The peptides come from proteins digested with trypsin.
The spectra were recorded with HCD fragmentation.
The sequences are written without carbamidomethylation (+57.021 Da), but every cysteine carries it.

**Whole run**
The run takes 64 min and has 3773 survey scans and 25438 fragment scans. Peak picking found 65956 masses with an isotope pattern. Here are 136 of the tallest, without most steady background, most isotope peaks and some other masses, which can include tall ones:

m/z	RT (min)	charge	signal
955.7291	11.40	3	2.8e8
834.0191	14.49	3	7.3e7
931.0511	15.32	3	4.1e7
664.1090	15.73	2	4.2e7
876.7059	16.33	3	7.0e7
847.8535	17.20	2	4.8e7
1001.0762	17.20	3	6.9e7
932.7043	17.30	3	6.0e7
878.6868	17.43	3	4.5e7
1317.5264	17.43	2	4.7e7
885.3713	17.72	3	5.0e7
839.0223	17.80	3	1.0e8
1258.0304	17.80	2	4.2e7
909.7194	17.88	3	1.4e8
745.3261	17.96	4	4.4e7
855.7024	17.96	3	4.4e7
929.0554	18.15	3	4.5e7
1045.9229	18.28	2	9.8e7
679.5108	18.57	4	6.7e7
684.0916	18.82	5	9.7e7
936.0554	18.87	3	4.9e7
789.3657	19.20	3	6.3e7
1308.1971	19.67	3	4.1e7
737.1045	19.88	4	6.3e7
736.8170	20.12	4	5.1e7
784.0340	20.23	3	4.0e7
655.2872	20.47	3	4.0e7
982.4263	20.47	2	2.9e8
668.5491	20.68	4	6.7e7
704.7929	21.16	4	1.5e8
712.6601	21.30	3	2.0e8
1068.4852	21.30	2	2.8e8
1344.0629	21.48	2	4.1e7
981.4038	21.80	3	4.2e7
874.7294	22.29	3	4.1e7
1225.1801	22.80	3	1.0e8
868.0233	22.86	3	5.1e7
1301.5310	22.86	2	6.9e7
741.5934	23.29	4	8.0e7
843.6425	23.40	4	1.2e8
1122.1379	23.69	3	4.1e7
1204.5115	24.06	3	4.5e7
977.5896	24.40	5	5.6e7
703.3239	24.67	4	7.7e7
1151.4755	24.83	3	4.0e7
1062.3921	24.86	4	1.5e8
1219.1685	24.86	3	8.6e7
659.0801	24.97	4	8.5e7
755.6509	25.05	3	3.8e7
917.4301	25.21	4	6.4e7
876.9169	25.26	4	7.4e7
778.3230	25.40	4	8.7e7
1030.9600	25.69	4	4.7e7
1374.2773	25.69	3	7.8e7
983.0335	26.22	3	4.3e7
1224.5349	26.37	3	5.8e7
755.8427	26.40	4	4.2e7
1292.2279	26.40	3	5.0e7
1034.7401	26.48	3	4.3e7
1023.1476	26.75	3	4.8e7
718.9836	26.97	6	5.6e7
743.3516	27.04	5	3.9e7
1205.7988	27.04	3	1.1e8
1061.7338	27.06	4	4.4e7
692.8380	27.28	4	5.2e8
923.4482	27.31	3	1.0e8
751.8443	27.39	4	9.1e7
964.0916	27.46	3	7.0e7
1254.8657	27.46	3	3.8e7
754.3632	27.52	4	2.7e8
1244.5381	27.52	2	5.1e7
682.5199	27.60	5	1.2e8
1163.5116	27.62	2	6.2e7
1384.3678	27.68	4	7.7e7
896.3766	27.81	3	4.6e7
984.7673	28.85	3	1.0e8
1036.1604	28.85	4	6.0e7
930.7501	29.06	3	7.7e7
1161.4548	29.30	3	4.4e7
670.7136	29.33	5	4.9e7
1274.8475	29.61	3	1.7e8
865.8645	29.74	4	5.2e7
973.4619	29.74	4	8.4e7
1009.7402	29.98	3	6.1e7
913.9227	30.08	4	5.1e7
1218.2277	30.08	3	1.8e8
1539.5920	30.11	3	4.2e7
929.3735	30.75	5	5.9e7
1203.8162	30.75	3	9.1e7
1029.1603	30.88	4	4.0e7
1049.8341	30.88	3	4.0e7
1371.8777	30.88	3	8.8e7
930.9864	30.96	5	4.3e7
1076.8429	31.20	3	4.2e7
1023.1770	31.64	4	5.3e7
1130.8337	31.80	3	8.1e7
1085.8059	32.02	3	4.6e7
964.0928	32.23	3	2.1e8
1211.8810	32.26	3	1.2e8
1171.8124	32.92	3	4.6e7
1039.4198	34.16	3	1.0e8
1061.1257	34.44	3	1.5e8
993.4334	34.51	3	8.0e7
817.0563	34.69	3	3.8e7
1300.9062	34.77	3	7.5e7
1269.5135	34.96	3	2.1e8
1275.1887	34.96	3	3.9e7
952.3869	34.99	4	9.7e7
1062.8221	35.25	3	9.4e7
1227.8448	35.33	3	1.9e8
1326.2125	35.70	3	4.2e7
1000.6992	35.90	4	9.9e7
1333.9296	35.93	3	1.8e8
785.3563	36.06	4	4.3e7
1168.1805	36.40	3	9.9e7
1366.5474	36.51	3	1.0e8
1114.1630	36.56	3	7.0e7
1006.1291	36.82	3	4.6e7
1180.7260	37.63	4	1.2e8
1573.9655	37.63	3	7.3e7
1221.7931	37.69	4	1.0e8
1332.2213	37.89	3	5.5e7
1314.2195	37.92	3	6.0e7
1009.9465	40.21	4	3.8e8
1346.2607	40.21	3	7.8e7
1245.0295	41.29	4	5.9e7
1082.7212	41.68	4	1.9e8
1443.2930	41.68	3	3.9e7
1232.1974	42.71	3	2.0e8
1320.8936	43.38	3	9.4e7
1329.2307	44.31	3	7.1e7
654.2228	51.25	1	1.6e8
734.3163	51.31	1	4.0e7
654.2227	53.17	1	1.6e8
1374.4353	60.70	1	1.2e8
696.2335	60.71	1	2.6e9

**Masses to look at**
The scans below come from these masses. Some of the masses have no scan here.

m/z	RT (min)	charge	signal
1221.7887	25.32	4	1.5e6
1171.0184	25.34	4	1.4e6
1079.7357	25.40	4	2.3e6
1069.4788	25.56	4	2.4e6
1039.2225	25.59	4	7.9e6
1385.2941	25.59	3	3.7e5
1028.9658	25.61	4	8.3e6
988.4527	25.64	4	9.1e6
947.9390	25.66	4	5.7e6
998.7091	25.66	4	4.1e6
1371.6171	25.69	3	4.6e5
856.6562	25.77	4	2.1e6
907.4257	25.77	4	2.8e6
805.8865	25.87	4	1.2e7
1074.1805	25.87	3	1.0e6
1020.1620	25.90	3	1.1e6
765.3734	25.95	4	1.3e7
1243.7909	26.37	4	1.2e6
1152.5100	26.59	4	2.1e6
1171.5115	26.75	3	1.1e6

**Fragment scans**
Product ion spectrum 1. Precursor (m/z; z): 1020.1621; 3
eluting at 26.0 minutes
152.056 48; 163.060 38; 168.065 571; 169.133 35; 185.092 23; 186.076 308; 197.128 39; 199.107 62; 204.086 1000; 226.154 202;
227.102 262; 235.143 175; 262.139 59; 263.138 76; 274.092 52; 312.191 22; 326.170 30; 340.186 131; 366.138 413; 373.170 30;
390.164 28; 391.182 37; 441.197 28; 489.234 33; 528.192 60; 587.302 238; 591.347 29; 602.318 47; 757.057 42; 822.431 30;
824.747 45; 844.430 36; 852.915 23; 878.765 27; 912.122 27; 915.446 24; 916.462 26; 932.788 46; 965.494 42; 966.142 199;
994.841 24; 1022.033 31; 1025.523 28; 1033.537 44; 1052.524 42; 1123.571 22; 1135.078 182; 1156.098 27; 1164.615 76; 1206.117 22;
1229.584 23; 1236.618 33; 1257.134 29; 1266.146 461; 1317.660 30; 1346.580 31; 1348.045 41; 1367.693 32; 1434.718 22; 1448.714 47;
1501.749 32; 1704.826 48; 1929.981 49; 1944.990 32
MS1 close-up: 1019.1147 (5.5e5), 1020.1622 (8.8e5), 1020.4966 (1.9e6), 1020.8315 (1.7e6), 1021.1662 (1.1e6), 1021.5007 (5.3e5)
What each peak is:
| m/z | ion |
|---|---|
| 204.086 | HexNAc |
| 168.065 | HexNAc-2H2O |
| 1266.146 | Y1(2+) |
| 366.138 | HexHexNAc |
| 186.076 | HexNAc-H2O |
| 227.102 | internal PE |
| 587.302 | y5 |
| 226.154 | internal PK |
| 966.142 | Y3(3+) |
| 235.143 | a2 |
| 340.186 | internal PEL |
| 1164.615 | Y0(2+) |
| 263.138 | b2 |
| 199.107 | internal PE-CO |
| 528.192 | Hex2HexNAc |
| 262.139 | y2 |
| 602.318 | b5 |
| 1448.714 | Y3(2+) |
| 1033.537 | y19(2+) |
| 197.128 | internal PV |
| 391.182 | y3 |
| 844.430 | Y1(3+) |
| 169.133 | internal PV-CO |
| 489.234 | b4 |
| 1501.749 | y14 |
| 1367.693 | Y2(2+) |
| 1317.660 | y12 |
| 326.170 | internal PVE |
| 373.170 | y3-H2O |
| 1025.523 | b19-NH3(2+) |
| 390.164 | internal YPE |
| 441.197 | internal PVED |
| 912.122 | Y2(3+) |
| 916.462 | y8 |
| 185.092 | internal PS |
Match: VYPELPKPSISSN(+730.26)NSKPVEDK
Confidence in the match: 90%

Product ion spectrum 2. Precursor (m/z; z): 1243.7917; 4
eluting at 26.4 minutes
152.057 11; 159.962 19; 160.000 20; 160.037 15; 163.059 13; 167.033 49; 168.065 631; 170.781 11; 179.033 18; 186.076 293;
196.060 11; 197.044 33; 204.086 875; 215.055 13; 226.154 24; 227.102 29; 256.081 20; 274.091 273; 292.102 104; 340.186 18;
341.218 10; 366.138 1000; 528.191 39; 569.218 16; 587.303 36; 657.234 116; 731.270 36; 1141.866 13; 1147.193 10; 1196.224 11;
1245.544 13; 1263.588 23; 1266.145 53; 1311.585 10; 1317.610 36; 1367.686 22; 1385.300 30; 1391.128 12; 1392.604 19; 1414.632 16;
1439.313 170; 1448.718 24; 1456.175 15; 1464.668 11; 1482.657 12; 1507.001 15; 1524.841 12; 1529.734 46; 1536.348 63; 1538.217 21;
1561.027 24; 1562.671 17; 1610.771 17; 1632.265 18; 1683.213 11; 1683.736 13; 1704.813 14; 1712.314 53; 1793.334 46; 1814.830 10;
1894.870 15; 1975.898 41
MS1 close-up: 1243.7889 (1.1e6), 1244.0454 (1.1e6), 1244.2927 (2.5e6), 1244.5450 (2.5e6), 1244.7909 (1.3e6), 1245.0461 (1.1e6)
What each peak is: -
Match: no peptide assigned

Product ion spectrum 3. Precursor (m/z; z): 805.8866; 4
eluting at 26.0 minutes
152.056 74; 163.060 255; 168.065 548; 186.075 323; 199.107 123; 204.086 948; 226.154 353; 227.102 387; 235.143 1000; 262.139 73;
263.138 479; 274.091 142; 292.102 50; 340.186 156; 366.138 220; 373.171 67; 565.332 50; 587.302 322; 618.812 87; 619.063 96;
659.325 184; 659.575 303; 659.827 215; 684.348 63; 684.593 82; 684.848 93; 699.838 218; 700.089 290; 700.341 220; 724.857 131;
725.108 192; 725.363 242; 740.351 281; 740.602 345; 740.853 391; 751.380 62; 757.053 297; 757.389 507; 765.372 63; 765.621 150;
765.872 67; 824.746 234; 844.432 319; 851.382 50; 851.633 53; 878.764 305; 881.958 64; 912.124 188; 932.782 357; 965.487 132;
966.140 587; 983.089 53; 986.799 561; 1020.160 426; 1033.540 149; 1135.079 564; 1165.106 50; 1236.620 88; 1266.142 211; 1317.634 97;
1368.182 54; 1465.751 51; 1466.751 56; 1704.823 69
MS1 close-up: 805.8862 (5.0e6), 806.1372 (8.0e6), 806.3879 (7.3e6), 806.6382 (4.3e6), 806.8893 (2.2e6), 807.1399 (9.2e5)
What each peak is:
| m/z | ion |
|---|---|
| 235.143 | a2 |
| 204.086 | HexNAc |
| 966.140 | Y3(3+) |
| 168.065 | HexNAc-2H2O |
| 263.138 | b2 |
| 1020.160 | Y4(3+) |
| 227.102 | internal PE |
| 226.154 | internal PK |
| 186.075 | HexNAc-H2O |
| 587.302 | y5 |
| 844.432 | Y1(3+) |
| 725.363 | Y3(4+) 13C2 |
| 366.138 | HexHexNAc |
| 1266.142 | Y1(2+) |
| 725.108 | Y3(4+) 13C |
| 912.124 | Y2(3+) |
| 340.186 | internal PEL |
| 765.621 | Y4(4+) 13C |
| 1033.540 | y19(2+) |
| 724.857 | Y3(4+) |
| 199.107 | internal PE-CO |
| 684.848 | Y2(4+) 13C2 |
| 684.593 | Y2(4+) 13C |
| 262.139 | y2 |
| 765.872 | Y4(4+) 13C2 |
| 373.171 | y3-H2O |
| 684.348 | Y2(4+) |
| 765.372 | Y4(4+) |
| 751.380 | y14(2+) |
| 565.332 | internal PELPK |
Match: VYPELPKPSISSNNSKPVEDK, glycosylated (about 892 Da of glycan, composition uncertain)
Confidence in the match: 90%

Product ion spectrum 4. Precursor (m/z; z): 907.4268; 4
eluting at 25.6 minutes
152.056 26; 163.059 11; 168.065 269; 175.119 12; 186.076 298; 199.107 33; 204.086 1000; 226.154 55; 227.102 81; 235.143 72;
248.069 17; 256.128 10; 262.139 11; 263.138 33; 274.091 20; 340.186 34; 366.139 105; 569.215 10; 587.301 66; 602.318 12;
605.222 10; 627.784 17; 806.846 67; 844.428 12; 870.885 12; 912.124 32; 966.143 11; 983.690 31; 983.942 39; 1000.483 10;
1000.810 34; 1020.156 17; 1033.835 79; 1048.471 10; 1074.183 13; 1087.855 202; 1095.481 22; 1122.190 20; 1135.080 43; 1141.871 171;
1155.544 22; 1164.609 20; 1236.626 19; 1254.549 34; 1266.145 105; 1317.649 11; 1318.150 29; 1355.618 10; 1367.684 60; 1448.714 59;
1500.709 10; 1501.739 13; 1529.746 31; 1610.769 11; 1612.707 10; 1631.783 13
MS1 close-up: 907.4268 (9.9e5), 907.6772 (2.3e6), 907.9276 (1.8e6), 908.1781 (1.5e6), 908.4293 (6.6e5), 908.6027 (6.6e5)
What each peak is:
| m/z | ion |
|---|---|
| 204.086 | HexNAc |
| 186.076 | HexNAc-H2O |
| 168.065 | HexNAc-2H2O |
| 366.139 | HexHexNAc |
| 1266.145 | Y1(2+) |
| 227.102 | internal PE |
| 235.143 | a2 |
| 587.301 | y5 |
| 1367.684 | Y2(2+) |
| 1448.714 | Y3(2+) |
| 226.154 | internal PK |
| 340.186 | internal PEL |
| 199.107 | internal PE-CO |
| 263.138 | b2 |
| 912.124 | Y2(3+) |
| 1529.746 | Y4(2+) |
| 1164.609 | Y0(2+) |
| 1020.156 | Y4(3+) |
| 1074.183 | Y5(3+) |
| 1501.739 | y14 |
| 602.318 | b5 |
| 844.428 | Y1(3+) |
| 1317.649 | y12 |
| 966.143 | Y3(3+) |
| 1610.769 | Y5(2+) |
| 262.139 | y2 |
Match: VYPELPKPSISSN(+1298.48)NSKPVEDK
Confidence in the match: 90%

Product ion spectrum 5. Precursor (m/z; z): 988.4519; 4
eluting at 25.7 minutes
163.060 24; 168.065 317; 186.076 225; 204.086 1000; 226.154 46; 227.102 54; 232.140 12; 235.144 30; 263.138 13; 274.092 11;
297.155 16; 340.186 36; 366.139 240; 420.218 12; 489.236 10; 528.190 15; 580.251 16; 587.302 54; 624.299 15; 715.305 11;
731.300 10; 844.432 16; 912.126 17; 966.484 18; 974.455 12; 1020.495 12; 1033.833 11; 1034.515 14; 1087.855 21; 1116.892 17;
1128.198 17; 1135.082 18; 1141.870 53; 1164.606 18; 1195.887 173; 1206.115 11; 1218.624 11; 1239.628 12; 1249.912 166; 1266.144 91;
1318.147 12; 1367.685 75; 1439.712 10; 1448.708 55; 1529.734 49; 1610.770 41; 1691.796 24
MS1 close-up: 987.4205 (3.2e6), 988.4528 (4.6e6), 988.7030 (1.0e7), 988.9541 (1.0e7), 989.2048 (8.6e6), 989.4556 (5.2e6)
What each peak is: -
Match: unknown

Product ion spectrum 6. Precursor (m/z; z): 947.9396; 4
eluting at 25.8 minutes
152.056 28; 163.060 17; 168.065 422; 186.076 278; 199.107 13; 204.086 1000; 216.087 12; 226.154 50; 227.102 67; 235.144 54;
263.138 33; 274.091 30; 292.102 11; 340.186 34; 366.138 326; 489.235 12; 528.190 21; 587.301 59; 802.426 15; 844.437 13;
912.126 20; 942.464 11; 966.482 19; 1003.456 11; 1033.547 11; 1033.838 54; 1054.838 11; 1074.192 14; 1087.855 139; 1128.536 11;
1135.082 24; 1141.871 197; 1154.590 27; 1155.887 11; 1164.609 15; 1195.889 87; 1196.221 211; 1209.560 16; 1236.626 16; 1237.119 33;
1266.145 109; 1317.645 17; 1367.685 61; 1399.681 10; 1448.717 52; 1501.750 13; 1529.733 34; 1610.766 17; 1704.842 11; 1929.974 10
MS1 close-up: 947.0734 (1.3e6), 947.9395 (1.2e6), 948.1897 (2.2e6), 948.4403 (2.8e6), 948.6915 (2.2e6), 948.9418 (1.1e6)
What each peak is:
| m/z | ion |
|---|---|
| 204.086 | HexNAc |
| 168.065 | HexNAc-2H2O |
| 366.138 | HexHexNAc |
| 186.076 | HexNAc-H2O |
| 1266.145 | Y1(2+) |
| 227.102 | internal PE |
| 1367.685 | Y2(2+) |
| 587.301 | y5 |
| 235.144 | a2 |
| 1448.717 | Y3(2+) |
| 226.154 | internal PK |
| 1529.733 | Y4(2+) |
| 340.186 | internal PEL |
| 263.138 | b2 |
| 528.190 | Hex2HexNAc |
| 912.126 | Y2(3+) |
| 1317.645 | y12 |
| 1610.766 | Y5(2+) |
| 802.426 | y7 |
| 1164.609 | Y0(2+) |
| 1074.192 | Y5(3+) |
| 1501.750 | y14 |
| 844.437 | Y1(3+) |
| 199.107 | internal PE-CO |
| 489.235 | b4 |
| 1033.547 | y19(2+) |
Match: VYPELPKPSISSNNSKPVEDK with an N-glycan of about 1461 Da, composition not settled
Confidence in the match: 90%

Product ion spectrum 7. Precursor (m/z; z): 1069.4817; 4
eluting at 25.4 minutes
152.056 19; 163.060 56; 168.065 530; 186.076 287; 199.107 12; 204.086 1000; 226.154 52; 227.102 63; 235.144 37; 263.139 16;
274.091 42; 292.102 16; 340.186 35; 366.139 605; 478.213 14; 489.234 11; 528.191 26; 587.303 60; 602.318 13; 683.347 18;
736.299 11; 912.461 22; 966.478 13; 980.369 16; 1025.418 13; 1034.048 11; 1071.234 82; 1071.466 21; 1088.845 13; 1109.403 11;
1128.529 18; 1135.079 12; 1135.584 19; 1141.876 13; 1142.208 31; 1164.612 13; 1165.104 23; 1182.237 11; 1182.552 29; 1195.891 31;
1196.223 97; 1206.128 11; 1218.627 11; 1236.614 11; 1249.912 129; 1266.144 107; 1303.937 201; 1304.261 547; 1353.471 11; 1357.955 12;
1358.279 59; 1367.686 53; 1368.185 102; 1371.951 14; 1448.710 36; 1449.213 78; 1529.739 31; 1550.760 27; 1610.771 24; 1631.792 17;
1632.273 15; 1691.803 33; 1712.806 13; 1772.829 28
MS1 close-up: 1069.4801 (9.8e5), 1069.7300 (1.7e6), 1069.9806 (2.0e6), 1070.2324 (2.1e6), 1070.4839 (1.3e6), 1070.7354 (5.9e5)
What each peak is:
| m/z | ion |
|---|---|
| 204.086 | HexNAc |
| 366.139 | HexHexNAc |
| 168.065 | HexNAc-2H2O |
| 186.076 | HexNAc-H2O |
| 1266.144 | Y1(2+) |
| 1368.185 | Y2(2+) 13C |
| 1449.213 | Y3(2+) 13C |
| 227.102 | internal PE |
| 587.303 | y5 |
| 1367.686 | Y2(2+) |
| 226.154 | internal PK |
| 235.144 | a2 |
| 1448.710 | Y3(2+) |
| 340.186 | internal PEL |
| 1529.739 | Y4(2+) |
| 528.191 | Hex2HexNAc |
| 1610.771 | Y5(2+) |
| 1165.104 | Y0(2+) 13C |
| 263.139 | b2 |
| 1164.612 | Y0(2+) |
| 602.318 | b5 |
| 199.107 | internal PE-CO |
| 489.234 | b4 |
| 1034.048 | b19(2+) |
Match: VYPELPKPSISSNNSKPVEDK carrying about 1947 Da of N-glycan of unsettled composition
Confidence in the match: 90%

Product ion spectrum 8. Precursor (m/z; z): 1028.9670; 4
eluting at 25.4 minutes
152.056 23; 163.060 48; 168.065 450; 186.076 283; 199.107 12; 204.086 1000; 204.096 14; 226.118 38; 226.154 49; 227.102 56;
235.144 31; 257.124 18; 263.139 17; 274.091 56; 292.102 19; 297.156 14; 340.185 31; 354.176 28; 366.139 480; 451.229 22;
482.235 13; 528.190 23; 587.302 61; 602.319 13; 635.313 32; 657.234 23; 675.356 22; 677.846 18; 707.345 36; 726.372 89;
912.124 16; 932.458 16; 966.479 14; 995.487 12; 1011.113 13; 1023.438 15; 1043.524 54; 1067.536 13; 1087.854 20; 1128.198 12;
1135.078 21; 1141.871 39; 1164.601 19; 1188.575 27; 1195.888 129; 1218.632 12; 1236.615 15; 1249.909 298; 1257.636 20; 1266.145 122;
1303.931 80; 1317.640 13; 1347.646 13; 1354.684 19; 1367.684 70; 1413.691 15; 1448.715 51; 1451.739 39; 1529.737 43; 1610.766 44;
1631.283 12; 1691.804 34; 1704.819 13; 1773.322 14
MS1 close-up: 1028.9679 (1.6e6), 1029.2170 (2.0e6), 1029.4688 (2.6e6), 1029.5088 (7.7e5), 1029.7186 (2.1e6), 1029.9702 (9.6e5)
What each peak is:
| m/z | ion |
|---|---|
| 204.086 | HexNAc |
| 366.139 | HexHexNAc |
| 168.065 | HexNAc-2H2O |
| 186.076 | HexNAc-H2O |
| 1266.145 | Y1(2+) |
| 1367.684 | Y2(2+) |
| 587.302 | y5 |
| 227.102 | internal PE |
| 1448.715 | Y3(2+) |
| 226.154 | internal PK |
| 1610.766 | Y5(2+) |
| 1529.737 | Y4(2+) |
| 340.185 | internal PEL |
| 235.144 | a2 |
| 528.190 | Hex2HexNAc |
| 1164.601 | Y0(2+) |
| 263.139 | b2 |
| 912.124 | Y2(3+) |
| 602.319 | b5 |
| 1317.640 | y12 |
| 199.107 | internal PE-CO |
Match: VYPELPKPSISSNNSKPVEDK plus an N-glycan near 1785 Da; its composition is open
Confidence in the match: 90%

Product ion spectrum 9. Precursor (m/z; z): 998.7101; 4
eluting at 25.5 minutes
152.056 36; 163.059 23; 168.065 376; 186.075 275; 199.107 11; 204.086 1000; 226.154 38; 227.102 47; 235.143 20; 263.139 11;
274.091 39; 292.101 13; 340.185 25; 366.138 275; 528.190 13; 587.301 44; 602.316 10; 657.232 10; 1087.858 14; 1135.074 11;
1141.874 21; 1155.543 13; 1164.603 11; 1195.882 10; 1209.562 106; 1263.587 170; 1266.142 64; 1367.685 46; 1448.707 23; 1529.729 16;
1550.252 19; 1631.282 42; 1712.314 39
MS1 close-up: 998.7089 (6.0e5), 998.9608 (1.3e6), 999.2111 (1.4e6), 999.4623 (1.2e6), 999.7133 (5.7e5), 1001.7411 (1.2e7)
What each peak is: -
Match: not identified

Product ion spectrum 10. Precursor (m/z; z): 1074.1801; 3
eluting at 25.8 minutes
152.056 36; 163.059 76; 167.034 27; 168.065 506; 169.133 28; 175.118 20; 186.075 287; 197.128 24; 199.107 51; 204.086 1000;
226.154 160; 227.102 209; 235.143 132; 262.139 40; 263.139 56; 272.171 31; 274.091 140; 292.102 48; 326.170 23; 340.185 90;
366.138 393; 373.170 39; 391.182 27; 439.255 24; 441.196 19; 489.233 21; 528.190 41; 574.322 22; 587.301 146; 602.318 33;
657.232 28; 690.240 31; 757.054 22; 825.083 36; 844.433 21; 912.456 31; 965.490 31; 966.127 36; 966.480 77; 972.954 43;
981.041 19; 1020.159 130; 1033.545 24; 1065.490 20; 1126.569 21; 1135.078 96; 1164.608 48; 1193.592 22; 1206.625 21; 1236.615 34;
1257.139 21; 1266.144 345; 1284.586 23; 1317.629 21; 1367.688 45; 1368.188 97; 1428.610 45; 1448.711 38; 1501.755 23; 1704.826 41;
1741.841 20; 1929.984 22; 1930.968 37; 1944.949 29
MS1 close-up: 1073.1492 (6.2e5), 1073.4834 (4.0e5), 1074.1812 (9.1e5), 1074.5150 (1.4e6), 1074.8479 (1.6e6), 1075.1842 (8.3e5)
What each peak is:
| m/z | ion |
|---|---|
| 204.086 | HexNAc |
| 168.065 | HexNAc-2H2O |
| 366.138 | HexHexNAc |
| 1266.144 | Y1(2+) |
| 186.075 | HexNAc-H2O |
| 227.102 | internal PE |
| 226.154 | internal PK |
| 587.301 | y5 |
| 235.143 | a2 |
| 1020.159 | Y4(3+) |
| 1368.188 | Y2(2+) 13C |
| 340.185 | internal PEL |
| 263.139 | b2 |
| 199.107 | internal PE-CO |
| 1164.608 | Y0(2+) |
| 1367.688 | Y2(2+) |
| 528.190 | Hex2HexNAc |
| 262.139 | y2 |
| 373.170 | y3-H2O |
| 1448.711 | Y3(2+) |
| 602.318 | b5 |
| 169.133 | internal PV-CO |
| 391.182 | y3 |
| 197.128 | internal PV |
| 1033.545 | y19(2+) |
| 1501.755 | y14 |
| 326.170 | internal PVE |
| 574.322 | a5 |
| 844.433 | Y1(3+) |
| 489.233 | b4 |
| 441.196 | internal PVED |
Match: VYPELPKPSISSNNSKPVEDK, glycosylated (about 892 Da of glycan, composition uncertain)
Confidence in the match: 90%

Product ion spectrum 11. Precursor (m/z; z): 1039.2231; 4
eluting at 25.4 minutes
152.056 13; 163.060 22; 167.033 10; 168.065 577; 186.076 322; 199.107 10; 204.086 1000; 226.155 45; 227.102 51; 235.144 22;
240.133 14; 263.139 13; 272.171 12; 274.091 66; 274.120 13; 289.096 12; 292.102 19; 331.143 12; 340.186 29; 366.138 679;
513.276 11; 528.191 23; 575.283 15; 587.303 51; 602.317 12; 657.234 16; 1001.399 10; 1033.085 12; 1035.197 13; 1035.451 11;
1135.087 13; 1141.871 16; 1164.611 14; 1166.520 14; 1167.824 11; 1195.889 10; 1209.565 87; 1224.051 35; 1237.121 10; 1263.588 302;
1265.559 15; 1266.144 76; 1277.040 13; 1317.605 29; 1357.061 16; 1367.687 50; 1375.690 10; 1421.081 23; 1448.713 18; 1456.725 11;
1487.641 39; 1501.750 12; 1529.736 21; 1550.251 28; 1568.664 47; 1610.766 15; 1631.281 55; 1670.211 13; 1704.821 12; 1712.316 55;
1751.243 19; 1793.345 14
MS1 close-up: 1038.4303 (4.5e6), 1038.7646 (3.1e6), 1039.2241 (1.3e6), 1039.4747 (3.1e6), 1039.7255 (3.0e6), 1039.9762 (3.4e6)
What each peak is:
| m/z | ion |
|---|---|
| 204.086 | HexNAc |
| 366.138 | HexHexNAc |
| 168.065 | HexNAc-2H2O |
| 186.076 | HexNAc-H2O |
| 1266.144 | Y1(2+) |
| 227.102 | internal PE |
| 587.303 | y5 |
| 1367.687 | Y2(2+) |
| 226.155 | internal PK |
| 340.186 | internal PEL |
| 528.191 | Hex2HexNAc |
| 235.144 | a2 |
| 1529.736 | Y4(2+) |
| 1448.713 | Y3(2+) |
| 1610.766 | Y5(2+) |
| 1164.611 | Y0(2+) |
| 263.139 | b2 |
| 602.317 | b5 |
| 1501.750 | y14 |
| 199.107 | internal PE-CO |
Match: VYPELPKPSISSNNSKPVEDK with an N-glycan of about 1826 Da, composition not settled
Confidence in the match: 90%

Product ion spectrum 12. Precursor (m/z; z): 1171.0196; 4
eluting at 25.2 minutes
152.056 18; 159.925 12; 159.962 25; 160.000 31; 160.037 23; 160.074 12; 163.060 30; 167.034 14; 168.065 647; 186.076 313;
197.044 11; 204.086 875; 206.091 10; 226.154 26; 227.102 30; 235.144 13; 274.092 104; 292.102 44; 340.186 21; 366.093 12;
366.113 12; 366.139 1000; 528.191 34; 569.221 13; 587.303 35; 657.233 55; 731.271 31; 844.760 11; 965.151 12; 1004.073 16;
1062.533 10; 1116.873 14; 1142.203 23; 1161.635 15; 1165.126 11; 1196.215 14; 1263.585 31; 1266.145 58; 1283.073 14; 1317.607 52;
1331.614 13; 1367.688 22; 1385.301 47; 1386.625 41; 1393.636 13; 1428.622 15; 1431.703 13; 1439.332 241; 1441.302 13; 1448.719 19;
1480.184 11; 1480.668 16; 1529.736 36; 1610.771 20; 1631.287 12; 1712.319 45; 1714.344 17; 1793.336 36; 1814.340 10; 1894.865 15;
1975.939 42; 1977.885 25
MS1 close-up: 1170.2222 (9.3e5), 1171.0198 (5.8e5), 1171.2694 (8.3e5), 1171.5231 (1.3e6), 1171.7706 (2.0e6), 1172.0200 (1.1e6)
What each peak is: -
Match: no peptide assigned

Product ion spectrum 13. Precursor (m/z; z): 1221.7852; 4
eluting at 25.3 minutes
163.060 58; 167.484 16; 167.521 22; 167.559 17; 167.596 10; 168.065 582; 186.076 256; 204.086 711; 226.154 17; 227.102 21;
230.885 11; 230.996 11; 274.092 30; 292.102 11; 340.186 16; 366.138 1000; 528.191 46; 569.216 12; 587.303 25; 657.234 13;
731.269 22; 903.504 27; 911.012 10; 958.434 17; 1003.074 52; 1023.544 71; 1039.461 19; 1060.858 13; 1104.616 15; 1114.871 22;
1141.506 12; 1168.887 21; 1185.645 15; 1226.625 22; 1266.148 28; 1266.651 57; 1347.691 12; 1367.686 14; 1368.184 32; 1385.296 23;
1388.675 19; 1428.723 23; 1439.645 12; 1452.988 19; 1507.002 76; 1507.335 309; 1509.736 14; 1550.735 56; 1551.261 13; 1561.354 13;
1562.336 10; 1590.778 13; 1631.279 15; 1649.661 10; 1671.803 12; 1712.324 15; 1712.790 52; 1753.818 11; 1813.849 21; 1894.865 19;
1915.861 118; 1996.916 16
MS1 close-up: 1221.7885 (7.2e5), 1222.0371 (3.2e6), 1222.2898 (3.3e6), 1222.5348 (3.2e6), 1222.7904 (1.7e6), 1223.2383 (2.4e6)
What each peak is: -
Match: no confident match

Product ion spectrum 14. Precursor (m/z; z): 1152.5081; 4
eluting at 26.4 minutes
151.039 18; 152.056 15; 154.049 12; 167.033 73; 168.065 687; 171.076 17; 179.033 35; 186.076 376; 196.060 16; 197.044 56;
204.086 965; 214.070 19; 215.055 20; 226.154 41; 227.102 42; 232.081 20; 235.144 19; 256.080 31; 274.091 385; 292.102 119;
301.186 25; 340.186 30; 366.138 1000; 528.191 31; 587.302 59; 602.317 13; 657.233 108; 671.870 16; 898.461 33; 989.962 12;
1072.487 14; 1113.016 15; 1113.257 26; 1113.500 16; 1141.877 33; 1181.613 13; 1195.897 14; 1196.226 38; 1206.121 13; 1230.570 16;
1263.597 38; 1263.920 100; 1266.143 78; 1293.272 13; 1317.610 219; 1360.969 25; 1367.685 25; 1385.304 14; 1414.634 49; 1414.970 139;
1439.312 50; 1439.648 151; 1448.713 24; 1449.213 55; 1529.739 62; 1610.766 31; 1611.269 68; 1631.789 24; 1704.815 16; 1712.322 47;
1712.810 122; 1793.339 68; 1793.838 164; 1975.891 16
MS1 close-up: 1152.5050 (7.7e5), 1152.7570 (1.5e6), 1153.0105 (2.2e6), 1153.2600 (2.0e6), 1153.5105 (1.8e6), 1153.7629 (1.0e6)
What each peak is: -
Match: unidentified

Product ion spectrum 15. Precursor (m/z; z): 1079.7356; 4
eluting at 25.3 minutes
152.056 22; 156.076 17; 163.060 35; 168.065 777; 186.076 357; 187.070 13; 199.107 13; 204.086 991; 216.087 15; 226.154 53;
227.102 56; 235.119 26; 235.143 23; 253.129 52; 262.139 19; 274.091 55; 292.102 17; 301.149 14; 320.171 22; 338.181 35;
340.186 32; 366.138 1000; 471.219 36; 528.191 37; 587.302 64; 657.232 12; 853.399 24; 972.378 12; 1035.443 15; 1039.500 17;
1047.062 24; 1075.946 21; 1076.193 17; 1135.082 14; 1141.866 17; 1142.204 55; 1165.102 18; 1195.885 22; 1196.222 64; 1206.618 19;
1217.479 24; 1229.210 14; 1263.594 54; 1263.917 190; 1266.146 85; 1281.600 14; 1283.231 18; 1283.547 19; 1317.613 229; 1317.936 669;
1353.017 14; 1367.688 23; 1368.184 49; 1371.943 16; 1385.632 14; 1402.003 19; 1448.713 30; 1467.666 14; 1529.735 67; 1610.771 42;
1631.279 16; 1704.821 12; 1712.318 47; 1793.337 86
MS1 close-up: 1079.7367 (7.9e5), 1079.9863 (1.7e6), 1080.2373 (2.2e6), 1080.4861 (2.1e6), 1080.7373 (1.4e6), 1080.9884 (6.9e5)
What each peak is: -
Match: unknown

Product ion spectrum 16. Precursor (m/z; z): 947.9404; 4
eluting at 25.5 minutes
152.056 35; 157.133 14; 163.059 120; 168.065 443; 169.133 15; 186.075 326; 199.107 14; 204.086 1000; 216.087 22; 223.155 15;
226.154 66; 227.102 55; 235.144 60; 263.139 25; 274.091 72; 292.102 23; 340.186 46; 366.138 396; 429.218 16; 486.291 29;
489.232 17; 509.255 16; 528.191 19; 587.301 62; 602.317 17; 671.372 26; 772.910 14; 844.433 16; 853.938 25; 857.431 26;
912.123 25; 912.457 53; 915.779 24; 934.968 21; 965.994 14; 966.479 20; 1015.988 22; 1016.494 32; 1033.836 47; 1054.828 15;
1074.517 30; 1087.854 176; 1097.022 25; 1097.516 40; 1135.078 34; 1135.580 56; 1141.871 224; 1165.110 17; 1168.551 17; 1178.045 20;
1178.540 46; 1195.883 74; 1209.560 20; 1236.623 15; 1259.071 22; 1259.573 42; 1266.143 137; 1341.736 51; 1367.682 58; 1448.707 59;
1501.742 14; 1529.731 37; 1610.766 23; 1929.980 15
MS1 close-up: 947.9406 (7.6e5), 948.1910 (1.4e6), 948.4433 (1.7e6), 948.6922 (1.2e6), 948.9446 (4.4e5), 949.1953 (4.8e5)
What each peak is:
| m/z | ion |
|---|---|
| 204.086 | HexNAc |
| 168.065 | HexNAc-2H2O |
| 366.138 | HexHexNAc |
| 186.075 | HexNAc-H2O |
| 1266.143 | Y1(2+) |
| 226.154 | internal PK |
| 587.301 | y5 |
| 235.144 | a2 |
| 1448.707 | Y3(2+) |
| 1367.682 | Y2(2+) |
| 227.102 | internal PE |
| 912.457 | Y2(3+) 13C |
| 340.186 | internal PEL |
| 1529.731 | Y4(2+) |
| 263.139 | b2 |
| 912.123 | Y2(3+) |
| 1610.766 | Y5(2+) |
| 528.191 | Hex2HexNAc |
| 602.317 | b5 |
| 489.232 | b4 |
| 844.433 | Y1(3+) |
| 1501.742 | y14 |
| 199.107 | internal PE-CO |
Match: VYPELPKPSISSNNSKPVEDK with an N-glycan of about 1461 Da, composition not settled
Confidence in the match: 90%

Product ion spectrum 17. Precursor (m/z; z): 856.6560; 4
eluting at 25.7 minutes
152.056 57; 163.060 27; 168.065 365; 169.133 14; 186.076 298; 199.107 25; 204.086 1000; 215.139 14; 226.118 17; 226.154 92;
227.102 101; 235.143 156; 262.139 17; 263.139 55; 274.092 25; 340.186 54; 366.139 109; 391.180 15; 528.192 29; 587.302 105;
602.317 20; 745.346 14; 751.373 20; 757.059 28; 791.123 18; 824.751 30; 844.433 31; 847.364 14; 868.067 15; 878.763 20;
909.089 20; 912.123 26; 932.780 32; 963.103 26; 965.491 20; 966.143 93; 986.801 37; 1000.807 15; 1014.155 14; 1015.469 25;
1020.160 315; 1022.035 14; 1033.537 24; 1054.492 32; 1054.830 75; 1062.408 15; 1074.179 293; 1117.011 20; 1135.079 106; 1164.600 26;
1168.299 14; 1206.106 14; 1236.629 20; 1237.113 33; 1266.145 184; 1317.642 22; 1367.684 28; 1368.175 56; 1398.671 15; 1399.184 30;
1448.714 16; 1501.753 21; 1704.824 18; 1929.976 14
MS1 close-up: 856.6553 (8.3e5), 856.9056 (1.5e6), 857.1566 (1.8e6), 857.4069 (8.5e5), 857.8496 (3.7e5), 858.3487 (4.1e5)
What each peak is:
| m/z | ion |
|---|---|
| 204.086 | HexNAc |
| 168.065 | HexNAc-2H2O |
| 1020.160 | Y4(3+) |
| 186.076 | HexNAc-H2O |
| 1074.179 | Y5(3+) |
| 1266.145 | Y1(2+) |
| 235.143 | a2 |
| 366.139 | HexHexNAc |
| 587.302 | y5 |
| 227.102 | internal PE |
| 966.143 | Y3(3+) |
| 226.154 | internal PK |
| 1368.175 | Y2(2+) 13C |
| 263.139 | b2 |
| 340.186 | internal PEL |
| 844.433 | Y1(3+) |
| 528.192 | Hex2HexNAc |
| 1367.684 | Y2(2+) |
| 1164.600 | Y0(2+) |
| 912.123 | Y2(3+) |
| 199.107 | internal PE-CO |
| 1033.537 | y19(2+) |
| 1501.753 | y14 |
| 602.317 | b5 |
| 751.373 | y14(2+) |
| 262.139 | y2 |
| 1448.714 | Y3(2+) |
| 391.180 | y3 |
Match: VYPELPKPSISSN(+1095.40)NSKPVEDK
Confidence in the match: 90%

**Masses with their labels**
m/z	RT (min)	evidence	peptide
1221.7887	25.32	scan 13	unassigned
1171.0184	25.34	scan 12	unassigned
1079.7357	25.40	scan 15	unassigned
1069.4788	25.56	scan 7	VYPELPKPSISSNNSKPVEDK, glycosylated (about 1947 Da of glycan, composition uncertain)
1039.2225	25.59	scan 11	VYPELPKPSISSNNSKPVEDK with an N-glycan of about 1826 Da, composition not settled
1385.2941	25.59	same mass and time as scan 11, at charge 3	VYPELPKPSISSNNSKPVEDK, glycosylated (about 1826 Da of glycan, composition uncertain)
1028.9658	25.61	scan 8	VYPELPKPSISSNNSKPVEDK plus an N-glycan near 1785 Da; its composition is open
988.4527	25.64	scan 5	unassigned
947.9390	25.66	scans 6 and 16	VYPELPKPSISSNNSKPVEDK carrying about 1461 Da of N-glycan of unsettled composition
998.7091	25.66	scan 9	unassigned
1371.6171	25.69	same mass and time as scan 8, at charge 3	VYPELPKPSISSNNSKPVEDK plus an N-glycan near 1785 Da; its composition is open
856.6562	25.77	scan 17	VYPELPKPSISSN(+1095.40)NSKPVEDK
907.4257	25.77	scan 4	VYPELPKPSISSN(+1298.48)NSKPVEDK
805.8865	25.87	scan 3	VYPELPKPSISSNNSKPVEDK plus an N-glycan near 892 Da; its composition is open
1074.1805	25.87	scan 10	VYPELPKPSISSNNSKPVEDK, glycosylated (about 892 Da of glycan, composition uncertain)
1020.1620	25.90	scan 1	VYPELPKPSISSN(+730.26)NSKPVEDK
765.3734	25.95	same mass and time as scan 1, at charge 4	VYPELPKPSISSN(+730.26)NSKPVEDK
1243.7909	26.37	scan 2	unassigned
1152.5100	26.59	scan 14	unassigned
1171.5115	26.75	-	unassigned